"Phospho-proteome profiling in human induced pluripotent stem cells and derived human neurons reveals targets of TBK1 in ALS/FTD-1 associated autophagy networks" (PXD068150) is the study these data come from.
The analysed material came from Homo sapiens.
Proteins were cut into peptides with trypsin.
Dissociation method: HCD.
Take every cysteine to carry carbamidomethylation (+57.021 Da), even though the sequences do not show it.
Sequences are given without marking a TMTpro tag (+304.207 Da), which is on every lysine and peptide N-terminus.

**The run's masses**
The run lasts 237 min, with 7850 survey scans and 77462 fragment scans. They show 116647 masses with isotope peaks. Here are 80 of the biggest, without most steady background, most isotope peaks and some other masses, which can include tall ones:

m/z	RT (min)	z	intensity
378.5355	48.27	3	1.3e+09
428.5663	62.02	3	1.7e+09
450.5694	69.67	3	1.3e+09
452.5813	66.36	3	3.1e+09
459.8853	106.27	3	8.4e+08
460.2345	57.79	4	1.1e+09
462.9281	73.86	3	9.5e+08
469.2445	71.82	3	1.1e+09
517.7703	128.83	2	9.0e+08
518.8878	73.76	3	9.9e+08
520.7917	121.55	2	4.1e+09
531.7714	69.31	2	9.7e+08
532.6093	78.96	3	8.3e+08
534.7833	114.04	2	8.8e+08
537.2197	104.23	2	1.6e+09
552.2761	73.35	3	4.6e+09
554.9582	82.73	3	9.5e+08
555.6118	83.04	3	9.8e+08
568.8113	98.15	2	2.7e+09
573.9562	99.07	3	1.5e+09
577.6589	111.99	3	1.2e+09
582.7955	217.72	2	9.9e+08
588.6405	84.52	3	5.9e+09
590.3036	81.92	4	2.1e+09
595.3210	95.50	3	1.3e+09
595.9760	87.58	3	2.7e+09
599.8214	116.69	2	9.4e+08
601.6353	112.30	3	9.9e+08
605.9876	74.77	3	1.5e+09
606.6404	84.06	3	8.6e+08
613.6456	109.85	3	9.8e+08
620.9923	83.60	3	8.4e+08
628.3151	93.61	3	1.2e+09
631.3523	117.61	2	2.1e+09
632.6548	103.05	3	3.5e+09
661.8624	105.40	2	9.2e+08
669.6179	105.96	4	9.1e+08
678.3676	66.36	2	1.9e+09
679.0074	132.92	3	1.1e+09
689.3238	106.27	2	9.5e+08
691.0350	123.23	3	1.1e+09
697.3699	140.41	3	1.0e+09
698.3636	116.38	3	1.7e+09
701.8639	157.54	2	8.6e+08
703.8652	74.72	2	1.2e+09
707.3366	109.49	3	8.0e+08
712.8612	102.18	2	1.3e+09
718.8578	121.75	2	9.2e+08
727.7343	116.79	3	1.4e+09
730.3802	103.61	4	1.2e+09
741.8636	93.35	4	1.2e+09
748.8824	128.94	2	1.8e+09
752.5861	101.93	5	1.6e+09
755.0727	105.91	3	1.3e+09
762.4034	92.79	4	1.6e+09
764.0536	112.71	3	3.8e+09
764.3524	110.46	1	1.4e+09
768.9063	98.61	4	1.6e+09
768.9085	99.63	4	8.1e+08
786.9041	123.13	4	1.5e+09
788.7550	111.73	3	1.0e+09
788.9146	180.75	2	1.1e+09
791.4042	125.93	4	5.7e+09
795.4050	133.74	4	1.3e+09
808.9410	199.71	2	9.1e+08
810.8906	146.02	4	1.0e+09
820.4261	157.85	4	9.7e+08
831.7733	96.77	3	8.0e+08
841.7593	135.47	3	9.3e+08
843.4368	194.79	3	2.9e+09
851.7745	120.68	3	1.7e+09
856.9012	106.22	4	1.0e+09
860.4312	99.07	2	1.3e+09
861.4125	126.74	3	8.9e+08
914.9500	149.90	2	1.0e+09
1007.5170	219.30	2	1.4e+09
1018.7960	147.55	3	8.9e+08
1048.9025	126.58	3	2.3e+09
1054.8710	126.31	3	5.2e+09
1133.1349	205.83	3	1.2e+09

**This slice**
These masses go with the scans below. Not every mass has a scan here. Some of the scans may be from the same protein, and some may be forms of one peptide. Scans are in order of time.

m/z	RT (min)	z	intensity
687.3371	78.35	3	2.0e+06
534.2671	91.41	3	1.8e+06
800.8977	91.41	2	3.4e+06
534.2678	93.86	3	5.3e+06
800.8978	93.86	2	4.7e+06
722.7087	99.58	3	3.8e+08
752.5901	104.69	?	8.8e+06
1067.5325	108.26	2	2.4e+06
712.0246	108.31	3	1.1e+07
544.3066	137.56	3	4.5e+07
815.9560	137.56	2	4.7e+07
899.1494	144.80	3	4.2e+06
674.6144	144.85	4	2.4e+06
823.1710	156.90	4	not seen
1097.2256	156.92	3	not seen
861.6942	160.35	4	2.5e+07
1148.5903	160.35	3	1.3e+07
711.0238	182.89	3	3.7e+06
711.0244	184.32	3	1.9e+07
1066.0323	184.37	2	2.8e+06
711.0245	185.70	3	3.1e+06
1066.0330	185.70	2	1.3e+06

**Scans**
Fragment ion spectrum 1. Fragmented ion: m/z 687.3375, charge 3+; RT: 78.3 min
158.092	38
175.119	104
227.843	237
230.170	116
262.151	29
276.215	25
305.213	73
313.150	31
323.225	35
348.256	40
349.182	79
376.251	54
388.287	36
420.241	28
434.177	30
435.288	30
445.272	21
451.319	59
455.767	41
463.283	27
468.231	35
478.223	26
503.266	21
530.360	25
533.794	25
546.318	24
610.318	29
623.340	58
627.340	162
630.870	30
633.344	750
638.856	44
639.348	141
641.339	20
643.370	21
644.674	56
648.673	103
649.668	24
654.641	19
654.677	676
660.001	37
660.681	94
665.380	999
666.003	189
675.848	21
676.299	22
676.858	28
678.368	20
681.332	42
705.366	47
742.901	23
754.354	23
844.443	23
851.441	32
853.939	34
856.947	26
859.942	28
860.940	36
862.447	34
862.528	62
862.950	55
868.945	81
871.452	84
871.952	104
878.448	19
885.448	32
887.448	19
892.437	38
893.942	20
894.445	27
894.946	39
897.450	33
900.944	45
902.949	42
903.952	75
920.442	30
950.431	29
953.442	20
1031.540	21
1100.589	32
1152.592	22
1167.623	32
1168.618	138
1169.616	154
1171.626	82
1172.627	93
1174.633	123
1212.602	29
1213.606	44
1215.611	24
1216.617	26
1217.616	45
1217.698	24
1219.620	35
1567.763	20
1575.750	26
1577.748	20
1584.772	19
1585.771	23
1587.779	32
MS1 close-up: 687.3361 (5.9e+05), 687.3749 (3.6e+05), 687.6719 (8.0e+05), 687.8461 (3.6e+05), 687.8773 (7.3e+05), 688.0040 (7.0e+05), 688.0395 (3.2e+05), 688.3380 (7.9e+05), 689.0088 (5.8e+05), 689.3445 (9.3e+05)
Peak annotations: 175.119 [y1], 262.151 [y2], 349.182 [y3], 478.223 [y4], 455.767 [y5²⁺], 376.251 [b1], 463.283 [b2], 610.318 [b3], 158.092 [y1-NH3], 533.794 [y7-H3PO4²⁺], 641.339 [y10-H3PO4²⁺], 676.858 [y11-H3PO4²⁺], 445.272 [b2-H2O], 546.318 [b3-CH4SO], 742.901 [b10-H3PO4²⁺], 348.256 [a1], 435.288 [a2], 654.677 [precursor-H3PO4³⁺], 666.003 [precursor-CH4SO³⁺], 681.332 [precursor-H2O³⁺], 305.213 [cleaved tag]
Putative peptide: ASM(+15.99)AGASSS(+79.97)KESSR
ID confidence: 55%
Other candidates: ASM(+15.99)AGASS(+79.97)SKESSR [35%]; ASM(+15.99)AGAS(+79.97)SSKESSR [5%]
The fragments leave the site open.
Source protein: Treacle protein (TCOF1, Q13428)

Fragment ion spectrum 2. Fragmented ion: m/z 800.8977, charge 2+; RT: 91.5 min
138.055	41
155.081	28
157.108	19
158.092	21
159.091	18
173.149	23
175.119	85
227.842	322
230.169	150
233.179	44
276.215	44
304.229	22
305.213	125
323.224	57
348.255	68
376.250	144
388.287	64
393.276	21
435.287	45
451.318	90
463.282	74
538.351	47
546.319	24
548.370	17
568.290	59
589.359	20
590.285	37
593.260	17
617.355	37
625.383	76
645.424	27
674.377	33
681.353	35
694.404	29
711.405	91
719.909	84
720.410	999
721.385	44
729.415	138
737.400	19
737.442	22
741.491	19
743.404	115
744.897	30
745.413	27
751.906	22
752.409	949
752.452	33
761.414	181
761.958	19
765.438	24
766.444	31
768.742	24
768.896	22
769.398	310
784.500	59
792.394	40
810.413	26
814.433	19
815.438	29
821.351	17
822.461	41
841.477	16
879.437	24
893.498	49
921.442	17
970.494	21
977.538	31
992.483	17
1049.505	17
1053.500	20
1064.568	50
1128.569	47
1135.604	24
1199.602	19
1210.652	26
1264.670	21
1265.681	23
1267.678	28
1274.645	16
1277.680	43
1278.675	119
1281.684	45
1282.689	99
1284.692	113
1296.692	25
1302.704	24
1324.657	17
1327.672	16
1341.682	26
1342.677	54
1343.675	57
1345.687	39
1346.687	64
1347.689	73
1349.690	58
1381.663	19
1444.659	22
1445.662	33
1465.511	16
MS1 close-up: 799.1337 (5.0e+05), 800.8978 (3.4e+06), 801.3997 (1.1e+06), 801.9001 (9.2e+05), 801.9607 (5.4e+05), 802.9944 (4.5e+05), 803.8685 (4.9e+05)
Peak annotations: 451.318 [y1], 538.351 [y2], 625.383 [y3], 376.250 [b1], 463.282 [b2], 681.353 [b4], 694.404 [y4-H3PO4], 765.438 [y5-H3PO4], 822.461 [y6-H3PO4], 893.498 [y7-H3PO4], 546.319 [b3-CH4SO], 617.355 [b4-CH4SO], 674.377 [b5-CH4SO], 745.413 [b6-CH4SO], 348.255 [a1], 435.287 [a2], 751.906 [precursor-H3PO4²⁺], 768.896 [precursor-CH4SO²⁺], 305.213 [cleaved tag]
Putative peptide: ASM(+15.99)AGAS(+79.97)SSK
ID confidence: 90%
Source protein: Treacle protein (TCOF1, Q13428)

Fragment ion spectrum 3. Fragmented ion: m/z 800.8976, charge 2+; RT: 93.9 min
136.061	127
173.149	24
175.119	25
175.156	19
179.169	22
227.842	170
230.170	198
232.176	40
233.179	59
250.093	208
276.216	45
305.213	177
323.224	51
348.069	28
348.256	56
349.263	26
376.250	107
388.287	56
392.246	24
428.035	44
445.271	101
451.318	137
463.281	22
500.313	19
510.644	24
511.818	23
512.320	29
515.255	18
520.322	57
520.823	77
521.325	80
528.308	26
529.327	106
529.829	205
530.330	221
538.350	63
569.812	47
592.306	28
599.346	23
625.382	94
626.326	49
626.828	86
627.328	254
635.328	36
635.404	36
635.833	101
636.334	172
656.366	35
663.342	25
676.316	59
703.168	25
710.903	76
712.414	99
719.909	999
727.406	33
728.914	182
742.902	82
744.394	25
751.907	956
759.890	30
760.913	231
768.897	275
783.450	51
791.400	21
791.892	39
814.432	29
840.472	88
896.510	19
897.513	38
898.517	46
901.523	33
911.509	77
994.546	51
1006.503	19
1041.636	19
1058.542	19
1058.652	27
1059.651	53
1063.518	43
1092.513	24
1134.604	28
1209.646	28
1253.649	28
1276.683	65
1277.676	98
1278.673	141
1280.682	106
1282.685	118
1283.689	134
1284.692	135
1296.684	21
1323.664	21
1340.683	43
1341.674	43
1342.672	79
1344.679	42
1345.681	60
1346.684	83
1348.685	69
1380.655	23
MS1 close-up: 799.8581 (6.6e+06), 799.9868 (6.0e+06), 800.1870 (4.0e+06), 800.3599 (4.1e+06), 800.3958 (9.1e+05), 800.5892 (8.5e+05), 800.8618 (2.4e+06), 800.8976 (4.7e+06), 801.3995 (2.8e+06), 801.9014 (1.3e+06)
Same precursor as scan 2, but 2 min later. A modification may sit on another residue here, which would move the fragments between the two sites. Recurring here: that scan's b1, y1, y2 and y3.
Peak annotations: 451.318 [y1], 538.350 [y2], 625.382 [y3], 712.414 [y4], 783.450 [y5], 840.472 [y6], 911.509 [y7], 1058.542 [y8], 376.250 [b1], 521.325 [y2-NH3], 994.546 [y8-CH4SO], 445.271 [b2-H3PO4], 592.306 [b3-H3PO4], 663.342 [b4-H3PO4], 791.400 [b6-H3PO4], 348.256 [a1], 515.255 [a2], 751.907 [precursor-H3PO4²⁺], 768.897 [precursor-CH4SO²⁺], 791.892 [precursor-H2O²⁺], 305.213 [cleaved tag]
Putative peptide: AS(+79.97)M(+15.99)AGASSSK
ID confidence: 99%
Source protein: Treacle protein (TCOF1, Q13428)

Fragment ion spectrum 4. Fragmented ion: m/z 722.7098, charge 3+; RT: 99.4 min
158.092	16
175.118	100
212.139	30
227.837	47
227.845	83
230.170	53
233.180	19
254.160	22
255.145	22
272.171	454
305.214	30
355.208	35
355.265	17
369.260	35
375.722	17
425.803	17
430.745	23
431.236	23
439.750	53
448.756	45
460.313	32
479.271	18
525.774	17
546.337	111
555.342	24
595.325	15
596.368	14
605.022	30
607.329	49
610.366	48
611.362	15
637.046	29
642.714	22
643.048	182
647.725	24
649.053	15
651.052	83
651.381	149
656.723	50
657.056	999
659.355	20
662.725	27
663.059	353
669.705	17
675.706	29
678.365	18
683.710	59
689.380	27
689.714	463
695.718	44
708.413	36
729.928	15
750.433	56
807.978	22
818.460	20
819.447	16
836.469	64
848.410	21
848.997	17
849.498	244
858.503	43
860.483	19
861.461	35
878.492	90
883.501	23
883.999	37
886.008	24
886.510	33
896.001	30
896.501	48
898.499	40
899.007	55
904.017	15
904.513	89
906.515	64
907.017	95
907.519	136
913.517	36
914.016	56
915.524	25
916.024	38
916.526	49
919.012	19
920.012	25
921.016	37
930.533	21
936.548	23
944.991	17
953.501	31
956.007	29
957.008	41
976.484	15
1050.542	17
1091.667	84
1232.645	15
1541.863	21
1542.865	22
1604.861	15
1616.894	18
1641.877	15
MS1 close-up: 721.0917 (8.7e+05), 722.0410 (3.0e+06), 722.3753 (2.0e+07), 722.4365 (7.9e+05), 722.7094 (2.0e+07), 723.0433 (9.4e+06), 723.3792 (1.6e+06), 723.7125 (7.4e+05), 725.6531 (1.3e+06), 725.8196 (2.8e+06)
Peak annotations: 175.118 [y1], 272.171 [y2], 848.410 [y7], 369.260 [b1²⁺], 425.803 [b2²⁺], 595.325 [b5²⁺], 659.355 [b6²⁺], 158.092 [y1-NH3], 254.160 [y2-H2O], 255.145 [y2-NH3], 355.208 [y3-H3PO4], 750.433 [y7-H3PO4], 375.722 [y7-H3PO4²⁺], 878.492 [y8-H3PO4], 439.750 [y8-H3PO4²⁺], 1050.542 [y10-H3PO4], 525.774 [y10-H3PO4²⁺], 460.313 [b3-H3PO4²⁺], 1091.667 [b5-H3PO4], 546.337 [b5-H3PO4²⁺], 610.366 [b6-H3PO4²⁺], 729.928 [b9-H3PO4²⁺], 807.978 [b10-H3PO4²⁺], 689.714 [precursor-H3PO4³⁺], 305.214 [cleaved tag]
Putative peptide: KLS(+79.97)GDQPAART(+79.97)PR via the M+1 peak
ID confidence: 99%
Source protein: Treacle protein (TCOF1, Q13428)

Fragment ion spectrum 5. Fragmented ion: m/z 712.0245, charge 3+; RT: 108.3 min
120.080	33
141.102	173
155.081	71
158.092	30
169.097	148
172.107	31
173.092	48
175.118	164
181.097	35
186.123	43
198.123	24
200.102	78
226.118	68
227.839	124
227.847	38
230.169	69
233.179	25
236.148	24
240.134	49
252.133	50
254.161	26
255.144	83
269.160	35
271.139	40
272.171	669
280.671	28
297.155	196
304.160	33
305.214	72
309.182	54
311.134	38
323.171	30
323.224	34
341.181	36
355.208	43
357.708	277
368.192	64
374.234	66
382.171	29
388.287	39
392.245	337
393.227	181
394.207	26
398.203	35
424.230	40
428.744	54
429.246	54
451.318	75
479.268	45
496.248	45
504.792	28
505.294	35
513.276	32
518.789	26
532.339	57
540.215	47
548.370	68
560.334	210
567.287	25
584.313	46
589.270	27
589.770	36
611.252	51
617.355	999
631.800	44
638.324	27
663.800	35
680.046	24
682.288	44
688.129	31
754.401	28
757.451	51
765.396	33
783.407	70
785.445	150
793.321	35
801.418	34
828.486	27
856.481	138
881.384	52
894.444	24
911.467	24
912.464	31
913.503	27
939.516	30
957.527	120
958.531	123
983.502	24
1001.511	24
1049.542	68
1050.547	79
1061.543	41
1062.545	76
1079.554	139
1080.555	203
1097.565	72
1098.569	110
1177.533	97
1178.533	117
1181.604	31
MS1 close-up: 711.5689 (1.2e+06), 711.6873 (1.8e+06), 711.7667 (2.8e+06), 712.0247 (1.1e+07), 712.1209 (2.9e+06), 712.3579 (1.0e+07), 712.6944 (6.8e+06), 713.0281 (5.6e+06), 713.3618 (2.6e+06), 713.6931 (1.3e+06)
Peak annotations: 175.118 [y1], 272.171 [y2], 540.215 [y4], 611.252 [y5], 682.288 [y6], 881.384 [y8], 1177.533 [y11], 589.270 [y11²⁺], 392.245 [b1], 560.334 [b3], 617.355 [b4], 785.445 [b6], 856.481 [b7], 957.527 [b8], 158.092 [y1-NH3], 254.161 [y2-H2O], 255.144 [y2-NH3], 355.208 [y3-H3PO4], 513.276 [y5-H3PO4], 584.313 [y6-H3PO4], 793.321 [y7-NH3], 783.407 [y8-H3PO4], 911.467 [y9-H3PO4], 1079.554 [y11-H3PO4], 939.516 [b8-H2O], 532.339 [a3], 757.451 [a6], 828.486 [a7], 141.102 [internal-PA-CO], 155.081 [internal-GP], 169.097 [internal-PA], 172.107 [internal-AQ-CO], 173.092 [internal-AT], 200.102 [internal-AQ], 226.118 [internal-PAG], 240.134 [internal-PAA], 271.139 [internal-AQA], 297.155 [internal-PAQ], 323.171 [internal-PAGP], 341.181 [internal-PAAT], 368.192 [internal-PAQA], 394.207 [internal-PAGPA], 398.203 [internal-TPAQ], 496.248 [internal-PAQAQ], 567.287 [internal-PAQAQA], 305.214 [cleaved tag], 589.770 [y11²⁺ 13C], 958.531 [b8 13C], 1178.533 [y11 13C]
Putative peptide: SPAGPAATPAQAQAAST(+79.97)PR
ID confidence: 98%
Source protein: Treacle protein (TCOF1, Q13428)

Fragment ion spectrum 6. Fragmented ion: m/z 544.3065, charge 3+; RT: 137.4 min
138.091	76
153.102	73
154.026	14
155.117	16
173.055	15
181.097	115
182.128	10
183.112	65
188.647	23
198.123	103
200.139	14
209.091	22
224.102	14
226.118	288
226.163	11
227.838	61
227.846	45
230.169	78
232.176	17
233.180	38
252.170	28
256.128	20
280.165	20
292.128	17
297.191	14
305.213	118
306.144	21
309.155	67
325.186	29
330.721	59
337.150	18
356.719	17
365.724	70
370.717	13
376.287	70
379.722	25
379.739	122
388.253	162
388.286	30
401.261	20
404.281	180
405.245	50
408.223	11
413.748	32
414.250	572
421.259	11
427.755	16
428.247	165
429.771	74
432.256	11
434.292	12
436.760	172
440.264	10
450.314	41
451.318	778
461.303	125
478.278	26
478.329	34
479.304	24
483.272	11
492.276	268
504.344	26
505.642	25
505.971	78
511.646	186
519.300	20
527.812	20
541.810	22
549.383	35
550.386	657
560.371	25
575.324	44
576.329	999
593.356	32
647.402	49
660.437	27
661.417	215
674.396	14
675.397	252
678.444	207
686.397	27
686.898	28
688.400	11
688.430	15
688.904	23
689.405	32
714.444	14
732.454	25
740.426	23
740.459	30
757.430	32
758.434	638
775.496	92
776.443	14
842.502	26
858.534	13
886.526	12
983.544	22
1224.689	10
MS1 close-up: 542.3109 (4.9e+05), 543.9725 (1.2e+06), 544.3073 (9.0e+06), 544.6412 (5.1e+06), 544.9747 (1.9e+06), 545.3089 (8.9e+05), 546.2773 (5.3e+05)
Peak annotations: 451.318 [y1], 226.163 [y1²⁺], 550.386 [y2], 678.444 [y3], 775.496 [y4], 388.253 [y4²⁺], 404.281 [b1], 461.303 [b2], 576.329 [b3], 675.397 [b4], 434.292 [y1-NH3], 660.437 [y3-H2O], 661.417 [y3-NH3], 379.739 [y4-NH3²⁺], 858.534 [y5-H3PO4], 429.771 [y5-H3PO4²⁺], 479.304 [y6-H3PO4²⁺], 758.434 [b5-H3PO4], 983.544 [b7-H3PO4], 376.287 [a1], 647.402 [a4], 511.646 [precursor-H3PO4³⁺], 173.055 [internal-GD], 198.123 [internal-PQ-CO], 226.118 [internal-PQ], 325.186 [internal-PQV], 305.213 [cleaved tag]
Putative peptide: VGDVT(+79.97)PQVK
ID confidence: 99%
Source protein: Treacle protein (TCOF1, Q13428)

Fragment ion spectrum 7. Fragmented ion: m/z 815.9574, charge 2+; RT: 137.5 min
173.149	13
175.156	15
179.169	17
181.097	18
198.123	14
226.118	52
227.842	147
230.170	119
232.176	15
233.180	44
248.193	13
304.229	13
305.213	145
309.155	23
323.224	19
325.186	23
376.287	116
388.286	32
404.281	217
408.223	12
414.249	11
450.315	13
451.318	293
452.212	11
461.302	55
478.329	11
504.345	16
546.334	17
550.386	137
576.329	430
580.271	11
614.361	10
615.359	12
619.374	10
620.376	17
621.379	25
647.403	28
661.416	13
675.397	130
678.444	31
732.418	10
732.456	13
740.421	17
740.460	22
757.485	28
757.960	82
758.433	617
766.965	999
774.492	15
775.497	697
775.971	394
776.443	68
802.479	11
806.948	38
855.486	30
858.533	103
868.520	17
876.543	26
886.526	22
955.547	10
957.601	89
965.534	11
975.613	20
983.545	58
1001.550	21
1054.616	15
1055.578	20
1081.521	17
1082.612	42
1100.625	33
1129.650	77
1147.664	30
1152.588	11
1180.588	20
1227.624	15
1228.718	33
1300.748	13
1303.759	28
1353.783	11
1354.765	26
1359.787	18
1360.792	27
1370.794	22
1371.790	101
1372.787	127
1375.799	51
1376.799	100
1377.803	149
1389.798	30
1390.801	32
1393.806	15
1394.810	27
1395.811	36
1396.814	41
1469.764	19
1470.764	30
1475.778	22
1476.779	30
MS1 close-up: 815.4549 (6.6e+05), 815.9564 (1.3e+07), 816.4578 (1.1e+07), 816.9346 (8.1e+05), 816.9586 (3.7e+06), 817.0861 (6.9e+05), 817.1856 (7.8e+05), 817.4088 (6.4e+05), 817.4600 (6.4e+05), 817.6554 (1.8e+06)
Same neutral mass as scan 6, in a different charge state and at about the same time. Shared peaks include that scan's b1, b2, b3, b4, y1, y2, y3 and y4.
Peak annotations: 451.318 [y1], 550.386 [y2], 678.444 [y3], 775.497 [y4], 1055.578 [y6], 1227.624 [y8], 404.281 [b1], 461.302 [b2], 576.329 [b3], 675.397 [b4], 1081.521 [b7], 1180.588 [b8], 661.416 [y3-NH3], 757.485 [y4-H2O], 858.533 [y5-H3PO4], 957.601 [y6-H3PO4], 1152.588 [y7-H2O], 1129.650 [y8-H3PO4], 758.433 [b5-H3PO4], 855.486 [b6-H3PO4], 983.545 [b7-H3PO4], 1082.612 [b8-H3PO4], 376.287 [a1], 647.403 [a4], 766.965 [precursor-H3PO4²⁺], 806.948 [precursor-H2O²⁺], 198.123 [internal-PQ-CO], 226.118 [internal-PQ], 325.186 [internal-PQV], 305.213 [cleaved tag]
Putative peptide: VGDVT(+79.97)PQVK
ID confidence: 99%
Source protein: Treacle protein (TCOF1, Q13428)

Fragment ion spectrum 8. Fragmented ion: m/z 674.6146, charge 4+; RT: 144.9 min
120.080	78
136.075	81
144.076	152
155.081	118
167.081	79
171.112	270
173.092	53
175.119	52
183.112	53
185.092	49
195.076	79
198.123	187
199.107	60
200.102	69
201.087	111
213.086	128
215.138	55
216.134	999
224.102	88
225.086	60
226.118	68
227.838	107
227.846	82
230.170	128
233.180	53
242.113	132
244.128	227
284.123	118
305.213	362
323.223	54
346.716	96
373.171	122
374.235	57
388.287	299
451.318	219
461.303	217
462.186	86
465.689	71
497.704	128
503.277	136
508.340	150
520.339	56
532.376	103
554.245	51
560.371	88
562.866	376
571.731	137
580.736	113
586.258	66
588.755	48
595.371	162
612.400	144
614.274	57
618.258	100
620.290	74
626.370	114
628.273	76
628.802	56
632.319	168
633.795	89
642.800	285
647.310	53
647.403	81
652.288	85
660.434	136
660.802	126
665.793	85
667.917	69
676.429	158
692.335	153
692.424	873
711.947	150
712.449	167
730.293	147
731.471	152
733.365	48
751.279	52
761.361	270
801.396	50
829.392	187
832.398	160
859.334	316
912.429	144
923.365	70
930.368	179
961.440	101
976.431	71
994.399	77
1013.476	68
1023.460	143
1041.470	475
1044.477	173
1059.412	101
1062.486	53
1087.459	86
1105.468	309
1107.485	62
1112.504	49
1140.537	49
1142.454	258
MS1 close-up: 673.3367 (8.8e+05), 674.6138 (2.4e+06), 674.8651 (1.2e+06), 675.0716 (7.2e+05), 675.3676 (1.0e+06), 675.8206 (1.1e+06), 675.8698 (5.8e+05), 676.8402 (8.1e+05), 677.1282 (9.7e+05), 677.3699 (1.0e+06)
Peak annotations: 451.318 [y1], 508.340 [y2], 595.371 [y3], 692.424 [y4], 346.716 [y4²⁺], 562.866 [y5²⁺], 612.400 [y6²⁺], 676.429 [y7²⁺], 711.947 [y8²⁺], 730.293 [b3], 859.334 [b4], 930.368 [b5], 1059.412 [b6], 667.917 [y7-NH3²⁺], 503.277 [b2-H3PO4], 632.319 [b3-H3PO4], 761.361 [b4-H3PO4], 832.398 [b5-H3PO4], 961.440 [b6-H3PO4], 1062.486 [b7-H3PO4], 1142.454 [b7-H2O], 224.102 [internal-PSG-H2O], 242.113 [internal-PSG], 660.434 [internal-QVK], 731.471 [internal-AQVK], 305.213 [cleaved tag], 712.449 [y8²⁺ 13C]
Putative peptide: S(+79.97)EEEAETLAQVKPSGK
ID confidence: 99%
Source protein: Treacle protein (TCOF1, Q13428)

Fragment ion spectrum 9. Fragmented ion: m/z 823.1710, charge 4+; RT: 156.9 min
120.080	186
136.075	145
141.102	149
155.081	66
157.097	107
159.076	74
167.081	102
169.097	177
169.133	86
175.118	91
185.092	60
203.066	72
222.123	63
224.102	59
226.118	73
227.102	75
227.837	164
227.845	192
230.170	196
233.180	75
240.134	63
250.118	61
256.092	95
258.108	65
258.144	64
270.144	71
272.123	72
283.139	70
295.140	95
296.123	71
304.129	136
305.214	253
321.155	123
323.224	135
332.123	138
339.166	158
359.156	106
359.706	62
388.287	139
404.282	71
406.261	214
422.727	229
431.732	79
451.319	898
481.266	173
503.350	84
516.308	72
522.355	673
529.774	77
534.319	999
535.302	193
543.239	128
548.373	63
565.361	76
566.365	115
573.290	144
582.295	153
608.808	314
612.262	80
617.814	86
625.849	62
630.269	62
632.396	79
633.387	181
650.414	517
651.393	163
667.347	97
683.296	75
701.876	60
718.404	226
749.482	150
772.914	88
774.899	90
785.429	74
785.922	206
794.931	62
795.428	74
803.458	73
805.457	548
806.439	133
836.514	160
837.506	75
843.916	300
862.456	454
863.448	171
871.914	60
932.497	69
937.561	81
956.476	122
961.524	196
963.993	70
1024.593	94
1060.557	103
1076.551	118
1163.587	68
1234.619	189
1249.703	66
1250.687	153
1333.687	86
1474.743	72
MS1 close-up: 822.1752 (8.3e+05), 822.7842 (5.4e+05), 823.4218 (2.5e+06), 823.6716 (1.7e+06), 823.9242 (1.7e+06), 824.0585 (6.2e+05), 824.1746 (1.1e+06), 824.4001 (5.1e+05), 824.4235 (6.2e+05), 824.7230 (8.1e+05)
Peak annotations: 451.319 [y1], 522.355 [y2], 650.414 [y3], 749.482 [y4], 836.514 [y5], 937.561 [y6], 1024.593 [y7], 1249.703 [y9], 406.261 [b1], 534.319 [b2], 718.404 [b4], 862.456 [b6], 961.524 [b7], 1076.551 [b8], 1163.587 [b9], 1234.619 [b10], 1333.687 [b11], 633.387 [y3-NH3], 516.308 [b2-H2O], 1474.743 [b13-NH3], 240.134 [internal-SAV-H2O], 258.144 [internal-SAV], 270.144 [internal-PAT], 272.123 [internal-PSS], 359.156 [internal-SGVD], 543.239 [internal-PSSGVD], 305.214 [cleaved tag]
Putative peptide: TQPSSGVDSAVGTLPATS(+79.97)PQSTSVQAK
ID confidence: 65%
Other candidates: TQPSSGVDSAVGT(+79.97)LPATSPQSTSVQAK [15%]; TQPSSGVDSAVGTLPAT(+79.97)SPQSTSVQAK [10%]
The fragments leave the site open.
Source protein: Treacle protein (TCOF1, Q13428)

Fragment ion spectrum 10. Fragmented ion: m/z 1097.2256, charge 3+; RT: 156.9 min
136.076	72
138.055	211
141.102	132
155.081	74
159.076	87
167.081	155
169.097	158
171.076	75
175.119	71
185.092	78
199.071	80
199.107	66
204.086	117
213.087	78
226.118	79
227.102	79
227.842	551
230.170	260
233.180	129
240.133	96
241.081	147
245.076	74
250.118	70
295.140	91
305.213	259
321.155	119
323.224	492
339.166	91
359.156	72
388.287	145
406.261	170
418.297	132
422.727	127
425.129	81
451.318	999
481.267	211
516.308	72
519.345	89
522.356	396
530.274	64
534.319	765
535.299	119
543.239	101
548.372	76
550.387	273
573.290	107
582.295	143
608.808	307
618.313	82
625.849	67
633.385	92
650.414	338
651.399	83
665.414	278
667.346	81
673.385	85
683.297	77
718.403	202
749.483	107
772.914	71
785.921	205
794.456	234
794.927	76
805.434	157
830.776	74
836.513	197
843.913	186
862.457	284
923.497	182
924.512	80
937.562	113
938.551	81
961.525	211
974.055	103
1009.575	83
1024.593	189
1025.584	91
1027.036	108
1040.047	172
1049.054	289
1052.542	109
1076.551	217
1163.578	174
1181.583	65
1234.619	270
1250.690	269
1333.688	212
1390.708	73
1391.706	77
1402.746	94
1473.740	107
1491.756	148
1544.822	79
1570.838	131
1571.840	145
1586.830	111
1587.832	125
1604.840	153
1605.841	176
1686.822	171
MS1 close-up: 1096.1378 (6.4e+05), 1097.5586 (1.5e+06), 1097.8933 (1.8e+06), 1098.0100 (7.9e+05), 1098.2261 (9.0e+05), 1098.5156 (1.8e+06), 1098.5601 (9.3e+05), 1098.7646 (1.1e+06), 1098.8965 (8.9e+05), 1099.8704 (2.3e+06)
Peak annotations: 451.318 [y1], 522.356 [y2], 650.414 [y3], 749.483 [y4], 836.513 [y5], 937.562 [y6], 1024.593 [y7], 406.261 [b1], 534.319 [b2], 718.403 [b4], 805.434 [b5], 862.457 [b6], 961.525 [b7], 1076.551 [b8], 1163.578 [b9], 1234.619 [b10], 1333.688 [b11], 1390.708 [b12], 1491.756 [b13], 1604.840 [b14], 633.385 [y3-NH3], 516.308 [b2-H2O], 1473.740 [b13-H2O], 1586.830 [b14-H2O], 359.156 [internal-SGVD], 543.239 [internal-PSSGVD], 305.213 [cleaved tag], 1391.706 [b12 13C], 1587.832 [b14-H2O 13C], 1605.841 [b14 13C]
Putative peptide: TQPSSGVDSAVGTLPATS(+79.97)PQSTSVQAK
ID confidence: 75%
Other candidates: TQPSSGVDSAVGTLPAT(+79.97)SPQSTSVQAK [15%]
The fragments leave the site open.
Source protein: Treacle protein (TCOF1, Q13428)

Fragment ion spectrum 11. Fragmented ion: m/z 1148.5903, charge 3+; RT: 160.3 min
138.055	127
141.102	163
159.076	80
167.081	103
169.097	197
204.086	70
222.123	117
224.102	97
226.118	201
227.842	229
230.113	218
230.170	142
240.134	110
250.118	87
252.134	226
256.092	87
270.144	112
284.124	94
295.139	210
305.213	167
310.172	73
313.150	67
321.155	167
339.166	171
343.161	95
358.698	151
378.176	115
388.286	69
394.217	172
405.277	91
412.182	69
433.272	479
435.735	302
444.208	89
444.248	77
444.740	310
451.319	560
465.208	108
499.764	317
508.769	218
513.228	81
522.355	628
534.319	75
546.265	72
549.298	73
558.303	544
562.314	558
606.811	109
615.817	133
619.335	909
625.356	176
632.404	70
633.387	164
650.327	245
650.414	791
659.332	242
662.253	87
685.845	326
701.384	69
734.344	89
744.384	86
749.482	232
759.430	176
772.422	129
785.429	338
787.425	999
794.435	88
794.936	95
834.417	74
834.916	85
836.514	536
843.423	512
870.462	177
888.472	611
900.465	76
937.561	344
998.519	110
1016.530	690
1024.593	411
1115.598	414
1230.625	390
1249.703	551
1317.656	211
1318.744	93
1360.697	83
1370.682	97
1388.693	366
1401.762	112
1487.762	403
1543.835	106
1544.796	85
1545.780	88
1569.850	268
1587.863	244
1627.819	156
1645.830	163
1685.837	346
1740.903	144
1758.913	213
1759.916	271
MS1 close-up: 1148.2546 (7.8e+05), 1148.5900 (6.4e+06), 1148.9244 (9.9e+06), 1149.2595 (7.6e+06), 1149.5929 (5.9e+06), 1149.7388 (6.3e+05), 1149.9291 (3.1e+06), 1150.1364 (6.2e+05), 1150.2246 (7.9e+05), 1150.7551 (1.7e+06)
Peak annotations: 451.319 [y1], 522.355 [y2], 650.414 [y3], 749.482 [y4], 836.514 [y5], 937.561 [y6], 1024.593 [y7], 1249.703 [y9], 625.356 [y9²⁺], 1685.837 [y13], 843.423 [y13²⁺], 433.272 [b1], 562.314 [b2], 619.335 [b3], 787.425 [b5], 888.472 [b6], 1016.530 [b7], 1115.598 [b8], 1230.625 [b9], 1317.656 [b10], 1388.693 [b11], 1487.762 [b12], 1544.796 [b13], 1645.830 [b14], 1758.913 [b15], 632.404 [y3-H2O], 633.387 [y3-NH3], 1587.863 [y13-H3PO4], 794.435 [y13-H3PO4²⁺], 834.417 [y13-H2O²⁺], 834.916 [y13-NH3²⁺], 870.462 [b6-H2O], 998.519 [b7-H2O], 1370.682 [b11-H2O], 1627.819 [b14-H2O], 1740.903 [b15-H2O], 405.277 [a1], 534.319 [a2], 759.430 [a5], 1360.697 [a11], 141.102 [internal-PA-CO], 159.076 [internal-SA], 169.097 [internal-PA], 226.118 [internal-PQ], 230.113 [internal-TQ], 252.134 [internal-PAT-H2O], 270.144 [internal-PAT], 284.124 [internal-EGP], 295.139 [internal-PQS-H2O], 313.150 [internal-PQS], 343.161 [internal-QVD], 444.208 [internal-TQVD], 662.253 [internal-PATS(+79.97)PQ], 305.213 [cleaved tag], 794.936 [y13-H3PO4²⁺ 13C], 1759.916 [b15 13C]
Putative peptide: QEGPATQVDSAVGTLPATS(+79.97)PQSTSVQAK
ID confidence: 90%
Other candidates: QEGPATQVDSAVGTLPAT(+79.97)SPQSTSVQAK [5%]
The fragments leave the site open.
Source protein: a variant or close relative of Treacle protein (TCOF1, Q13428)

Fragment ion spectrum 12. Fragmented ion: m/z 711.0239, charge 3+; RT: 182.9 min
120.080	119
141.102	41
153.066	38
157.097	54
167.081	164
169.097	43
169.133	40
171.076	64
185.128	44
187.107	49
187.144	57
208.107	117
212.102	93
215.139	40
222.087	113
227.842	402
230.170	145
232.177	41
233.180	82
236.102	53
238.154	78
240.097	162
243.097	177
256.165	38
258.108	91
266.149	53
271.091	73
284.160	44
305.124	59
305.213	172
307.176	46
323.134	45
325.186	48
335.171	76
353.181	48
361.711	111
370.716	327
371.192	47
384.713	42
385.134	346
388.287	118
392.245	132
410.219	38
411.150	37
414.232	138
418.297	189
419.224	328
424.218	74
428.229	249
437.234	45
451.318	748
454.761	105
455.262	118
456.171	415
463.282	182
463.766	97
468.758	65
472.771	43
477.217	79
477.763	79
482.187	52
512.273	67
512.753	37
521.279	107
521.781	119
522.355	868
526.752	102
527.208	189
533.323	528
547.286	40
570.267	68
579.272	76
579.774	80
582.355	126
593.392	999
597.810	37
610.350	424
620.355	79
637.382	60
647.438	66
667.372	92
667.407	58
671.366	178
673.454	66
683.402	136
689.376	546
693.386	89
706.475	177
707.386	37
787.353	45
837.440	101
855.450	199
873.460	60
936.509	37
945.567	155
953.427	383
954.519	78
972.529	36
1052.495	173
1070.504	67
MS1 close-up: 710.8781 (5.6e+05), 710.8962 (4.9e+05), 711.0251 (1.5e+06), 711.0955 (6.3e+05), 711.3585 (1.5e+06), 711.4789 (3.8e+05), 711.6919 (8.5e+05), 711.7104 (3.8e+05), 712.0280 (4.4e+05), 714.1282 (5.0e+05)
Peak annotations: 451.318 [y1], 522.355 [y2], 593.392 [y3], 706.475 [y4], 418.297 [b1], 533.323 [b2], 620.355 [b3], 787.353 [b4], 1070.504 [b7], 689.376 [b4-H3PO4], 873.460 [b6-H3PO4], 953.427 [b6-H2O], 972.529 [b7-H3PO4], 1052.495 [b7-H2O], 256.165 [internal-LAA], 266.149 [internal-PSV-H2O], 284.160 [internal-PSV], 371.192 [internal-PSVS], 305.213 [cleaved tag]
Putative peptide: LDSS(+79.97)PSVSS(+79.97)TLAAK
ID confidence: 35%
Other candidates: LDSS(+79.97)PSVS(+79.97)STLAAK [35%]; LDSS(+79.97)PS(+79.97)VSSTLAAK [15%]; LDSS(+79.97)PSVSST(+79.97)LAAK [5%]
The fragments leave the site open.
Source protein: Treacle protein (TCOF1, Q13428)

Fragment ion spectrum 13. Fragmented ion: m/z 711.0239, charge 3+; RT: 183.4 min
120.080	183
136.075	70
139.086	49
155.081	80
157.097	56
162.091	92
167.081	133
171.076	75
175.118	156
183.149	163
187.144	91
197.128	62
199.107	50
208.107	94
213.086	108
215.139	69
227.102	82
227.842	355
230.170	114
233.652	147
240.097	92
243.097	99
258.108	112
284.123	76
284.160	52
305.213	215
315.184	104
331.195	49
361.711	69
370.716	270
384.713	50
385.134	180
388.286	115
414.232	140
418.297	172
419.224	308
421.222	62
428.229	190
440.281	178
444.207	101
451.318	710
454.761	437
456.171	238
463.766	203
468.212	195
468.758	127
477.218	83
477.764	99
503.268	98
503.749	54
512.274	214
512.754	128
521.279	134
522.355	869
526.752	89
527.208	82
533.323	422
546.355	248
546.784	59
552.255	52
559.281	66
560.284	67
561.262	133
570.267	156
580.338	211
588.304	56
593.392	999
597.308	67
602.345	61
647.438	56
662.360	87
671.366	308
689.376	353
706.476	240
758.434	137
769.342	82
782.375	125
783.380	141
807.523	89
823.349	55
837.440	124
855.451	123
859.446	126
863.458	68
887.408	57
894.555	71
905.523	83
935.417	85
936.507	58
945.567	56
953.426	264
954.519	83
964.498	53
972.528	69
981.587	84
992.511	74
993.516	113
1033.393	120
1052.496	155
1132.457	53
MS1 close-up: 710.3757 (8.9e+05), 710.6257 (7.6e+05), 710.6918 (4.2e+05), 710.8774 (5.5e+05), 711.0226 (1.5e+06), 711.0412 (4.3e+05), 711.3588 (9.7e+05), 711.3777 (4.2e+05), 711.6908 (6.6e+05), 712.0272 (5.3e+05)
Peak annotations: 451.318 [y1], 522.355 [y2], 593.392 [y3], 706.476 [y4], 807.523 [y5], 894.555 [y6], 981.587 [y7], 418.297 [b1], 533.323 [b2], 602.345 [b3-H2O], 689.376 [b4-H3PO4], 769.342 [b4-H2O], 953.426 [b6-H3PO4], 1033.393 [b6-H2O], 1052.496 [b7-H3PO4], 1132.457 [b7-H2O], 305.213 [cleaved tag]
Putative peptide: LDSS(+79.97)PS(+79.97)VSSTLAAK
ID confidence: 55%
Other candidates: LDS(+79.97)S(+79.97)PSVSSTLAAK [30%]; LDS(+79.97)SPS(+79.97)VSSTLAAK [10%]
The fragments leave the site open.
Source protein: Treacle protein (TCOF1, Q13428)

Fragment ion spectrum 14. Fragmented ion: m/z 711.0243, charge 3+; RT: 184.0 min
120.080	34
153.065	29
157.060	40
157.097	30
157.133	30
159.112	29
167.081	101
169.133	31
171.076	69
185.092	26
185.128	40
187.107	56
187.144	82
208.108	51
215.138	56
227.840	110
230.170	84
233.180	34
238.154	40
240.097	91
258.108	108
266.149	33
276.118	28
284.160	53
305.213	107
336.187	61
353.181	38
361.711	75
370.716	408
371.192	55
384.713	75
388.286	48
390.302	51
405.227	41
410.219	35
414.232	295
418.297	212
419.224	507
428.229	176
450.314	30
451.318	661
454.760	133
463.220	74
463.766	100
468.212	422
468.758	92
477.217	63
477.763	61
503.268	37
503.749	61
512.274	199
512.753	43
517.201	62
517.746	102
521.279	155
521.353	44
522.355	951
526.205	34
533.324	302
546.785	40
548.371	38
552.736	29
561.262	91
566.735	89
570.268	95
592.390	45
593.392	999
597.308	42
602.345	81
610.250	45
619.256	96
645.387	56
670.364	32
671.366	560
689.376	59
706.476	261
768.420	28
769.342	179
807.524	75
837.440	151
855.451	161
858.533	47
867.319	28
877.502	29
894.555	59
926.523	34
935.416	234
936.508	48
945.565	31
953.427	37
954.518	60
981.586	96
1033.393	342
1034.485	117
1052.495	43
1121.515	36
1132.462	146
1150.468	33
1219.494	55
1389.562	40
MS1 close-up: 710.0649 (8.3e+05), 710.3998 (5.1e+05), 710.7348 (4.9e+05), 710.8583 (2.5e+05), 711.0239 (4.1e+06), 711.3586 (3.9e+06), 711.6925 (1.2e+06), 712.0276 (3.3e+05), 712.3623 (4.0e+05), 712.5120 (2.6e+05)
Peak annotations: 451.318 [y1], 522.355 [y2], 593.392 [y3], 706.476 [y4], 807.524 [y5], 894.555 [y6], 981.586 [y7], 418.297 [b1], 533.324 [b2], 867.319 [b4], 1150.468 [b7], 602.345 [b3-H3PO4], 769.342 [b4-H3PO4], 953.427 [b6-H3PO4], 1033.393 [b6-H2O], 1052.495 [b7-H3PO4], 1132.462 [b7-H2O], 1219.494 [b8-H2O], 390.302 [a1], 258.108 [internal-SST-H2O], 266.149 [internal-PSV-H2O], 276.118 [internal-SST], 284.160 [internal-PSV], 371.192 [internal-PSVS], 305.213 [cleaved tag]
Putative peptide: LDS(+79.97)S(+79.97)PSVSSTLAAK
ID confidence: 98%
Source protein: Treacle protein (TCOF1, Q13428)

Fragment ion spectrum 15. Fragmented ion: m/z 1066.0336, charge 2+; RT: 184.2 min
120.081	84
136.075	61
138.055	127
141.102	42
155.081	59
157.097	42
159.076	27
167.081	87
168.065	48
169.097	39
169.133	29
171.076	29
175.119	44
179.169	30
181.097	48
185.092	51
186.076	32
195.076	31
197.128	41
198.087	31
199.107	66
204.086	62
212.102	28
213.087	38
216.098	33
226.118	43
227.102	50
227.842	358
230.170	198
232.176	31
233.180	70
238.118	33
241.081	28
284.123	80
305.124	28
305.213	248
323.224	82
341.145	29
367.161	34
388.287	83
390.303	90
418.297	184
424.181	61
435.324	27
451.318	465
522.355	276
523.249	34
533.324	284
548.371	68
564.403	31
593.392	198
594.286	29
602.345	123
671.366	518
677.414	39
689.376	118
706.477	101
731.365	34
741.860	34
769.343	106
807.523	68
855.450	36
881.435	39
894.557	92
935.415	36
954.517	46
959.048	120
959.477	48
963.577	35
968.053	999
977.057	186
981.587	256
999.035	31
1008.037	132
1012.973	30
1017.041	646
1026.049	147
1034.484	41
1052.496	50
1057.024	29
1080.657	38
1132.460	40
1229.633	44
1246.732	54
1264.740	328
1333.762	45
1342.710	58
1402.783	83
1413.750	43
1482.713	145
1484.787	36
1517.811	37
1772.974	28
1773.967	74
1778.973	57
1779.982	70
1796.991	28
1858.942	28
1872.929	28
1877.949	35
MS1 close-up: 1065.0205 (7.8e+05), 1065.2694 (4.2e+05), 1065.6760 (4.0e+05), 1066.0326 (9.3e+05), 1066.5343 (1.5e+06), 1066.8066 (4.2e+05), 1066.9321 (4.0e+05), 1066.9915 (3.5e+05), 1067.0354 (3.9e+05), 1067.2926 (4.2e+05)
The same neutral mass as scan 14, at another charge and at about the same time. Shared peaks include scan 14's b2, y1, y2, y3, y4, y5, y6 and y7.
Peak annotations: 451.318 [y1], 522.355 [y2], 593.392 [y3], 706.477 [y4], 807.523 [y5], 894.557 [y6], 981.587 [y7], 1080.657 [y8], 1264.740 [y10], 418.297 [b1], 533.324 [b2], 963.577 [y7-H2O], 1246.732 [y10-H2O], 1333.762 [y11-H3PO4], 602.345 [b3-H3PO4], 769.343 [b4-H3PO4], 1052.496 [b7-H3PO4], 1132.460 [b7-H2O], 390.303 [a1], 1017.041 [precursor-H3PO4²⁺], 1057.024 [precursor-H2O²⁺], 305.213 [cleaved tag]
Putative peptide: LDS(+79.97)S(+79.97)PSVSSTLAAK
ID confidence: 95%
Source protein: Treacle protein (TCOF1, Q13428)

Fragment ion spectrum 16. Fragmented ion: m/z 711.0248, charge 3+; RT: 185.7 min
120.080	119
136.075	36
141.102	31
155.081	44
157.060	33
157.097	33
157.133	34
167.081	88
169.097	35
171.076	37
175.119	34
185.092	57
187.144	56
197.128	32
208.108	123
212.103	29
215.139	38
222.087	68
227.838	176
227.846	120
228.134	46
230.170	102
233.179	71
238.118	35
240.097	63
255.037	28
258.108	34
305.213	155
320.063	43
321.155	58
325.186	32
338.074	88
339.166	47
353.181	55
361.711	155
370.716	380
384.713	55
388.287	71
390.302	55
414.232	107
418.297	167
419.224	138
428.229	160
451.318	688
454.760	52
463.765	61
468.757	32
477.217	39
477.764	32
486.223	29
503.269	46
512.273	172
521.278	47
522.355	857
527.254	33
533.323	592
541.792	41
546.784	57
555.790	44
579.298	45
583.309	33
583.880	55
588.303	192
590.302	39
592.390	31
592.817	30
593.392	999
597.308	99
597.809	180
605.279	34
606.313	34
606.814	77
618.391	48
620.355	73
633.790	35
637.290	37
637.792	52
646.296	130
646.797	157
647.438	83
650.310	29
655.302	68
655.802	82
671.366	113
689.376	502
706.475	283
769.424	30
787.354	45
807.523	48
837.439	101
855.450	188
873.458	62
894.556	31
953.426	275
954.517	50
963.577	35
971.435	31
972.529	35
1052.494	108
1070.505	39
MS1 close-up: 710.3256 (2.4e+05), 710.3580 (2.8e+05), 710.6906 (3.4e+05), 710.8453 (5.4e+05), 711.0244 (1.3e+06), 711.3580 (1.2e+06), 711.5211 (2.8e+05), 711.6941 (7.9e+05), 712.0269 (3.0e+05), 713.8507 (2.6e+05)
Same neutral mass as scan 15, in a different charge state, but 2 min later. A modification may sit on another residue here, which would move the fragments between the two sites. Shared peaks include that scan's b1, b2, y1, y2, y3, y4, y5 and y6.
Peak annotations: 451.318 [y1], 522.355 [y2], 593.392 [y3], 706.475 [y4], 807.523 [y5], 894.556 [y6], 418.297 [b1], 533.323 [b2], 620.355 [b3], 787.354 [b4], 971.435 [b6], 1070.505 [b7], 963.577 [y7-H3PO4], 689.376 [b4-H3PO4], 873.458 [b6-H3PO4], 953.426 [b6-H2O], 972.529 [b7-H3PO4], 1052.494 [b7-H2O], 390.302 [a1], 157.097 [internal-PS-CO], 167.081 [internal-PS-H2O], 185.092 [internal-PS], 187.144 [internal-TL-CO], 197.128 [internal-TL-H2O], 215.139 [internal-TL], 255.037 [internal-SS(+79.97)], 305.213 [cleaved tag]
Putative peptide: LDSS(+79.97)PSVS(+79.97)STLAAK
ID confidence: 90%
Other candidates: LDSS(+79.97)PSVSS(+79.97)TLAAK [10%]
The fragments leave the site open.
Source protein: Treacle protein (TCOF1, Q13428)

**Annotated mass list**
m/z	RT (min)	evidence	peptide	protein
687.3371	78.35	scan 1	ASM(+15.99)AGASSS(+79.97)KESSR (site uncertain)	TCOF1
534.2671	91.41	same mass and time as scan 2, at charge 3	ASM(+15.99)AGAS(+79.97)SSK	TCOF1
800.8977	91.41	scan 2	ASM(+15.99)AGAS(+79.97)SSK	TCOF1
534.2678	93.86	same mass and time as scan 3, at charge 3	AS(+79.97)M(+15.99)AGASSSK	TCOF1
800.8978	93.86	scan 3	AS(+79.97)M(+15.99)AGASSSK	TCOF1
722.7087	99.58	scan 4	KLS(+79.97)GDQPAART(+79.97)PR via the M+1 peak	TCOF1
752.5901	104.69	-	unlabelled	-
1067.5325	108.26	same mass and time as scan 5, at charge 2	SPAGPAATPAQAQAAST(+79.97)PR	TCOF1
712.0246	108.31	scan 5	SPAGPAATPAQAQAAST(+79.97)PR	TCOF1
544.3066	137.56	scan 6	VGDVT(+79.97)PQVK	TCOF1
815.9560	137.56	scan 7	VGDVT(+79.97)PQVK	TCOF1
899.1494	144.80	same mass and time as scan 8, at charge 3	S(+79.97)EEEAETLAQVKPSGK	TCOF1
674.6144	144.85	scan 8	S(+79.97)EEEAETLAQVKPSGK	TCOF1
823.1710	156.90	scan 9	TQPSSGVDSAVGTLPATS(+79.97)PQSTSVQAK (site uncertain)	TCOF1
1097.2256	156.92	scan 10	TQPSSGVDSAVGTLPATS(+79.97)PQSTSVQAK (site uncertain)	TCOF1
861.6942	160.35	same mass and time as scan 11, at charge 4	QEGPATQVDSAVGTLPATS(+79.97)PQSTSVQAK (site uncertain)	a variant or close relative of TCOF1
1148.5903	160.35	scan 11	QEGPATQVDSAVGTLPATS(+79.97)PQSTSVQAK (site uncertain)	a variant or close relative of TCOF1
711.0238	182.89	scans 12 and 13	LDSS(+79.97)PS(+79.97)VSSTLAAK (site uncertain)	TCOF1
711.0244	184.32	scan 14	LDS(+79.97)S(+79.97)PSVSSTLAAK	TCOF1
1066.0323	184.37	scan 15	LDS(+79.97)S(+79.97)PSVSSTLAAK	TCOF1
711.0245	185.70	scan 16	LDSS(+79.97)PSVS(+79.97)STLAAK (site uncertain)	TCOF1
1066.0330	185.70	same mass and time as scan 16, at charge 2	LDSS(+79.97)PSVS(+79.97)STLAAK (site uncertain)	TCOF1

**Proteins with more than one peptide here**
- Scans 1, 2, 3, 4, 5, 6, 7, 8, 9, 10, 11, 12, 13, 14, 15 and 16: 9 peptides of Treacle protein (TCOF1, Q13428) or of its close relatives.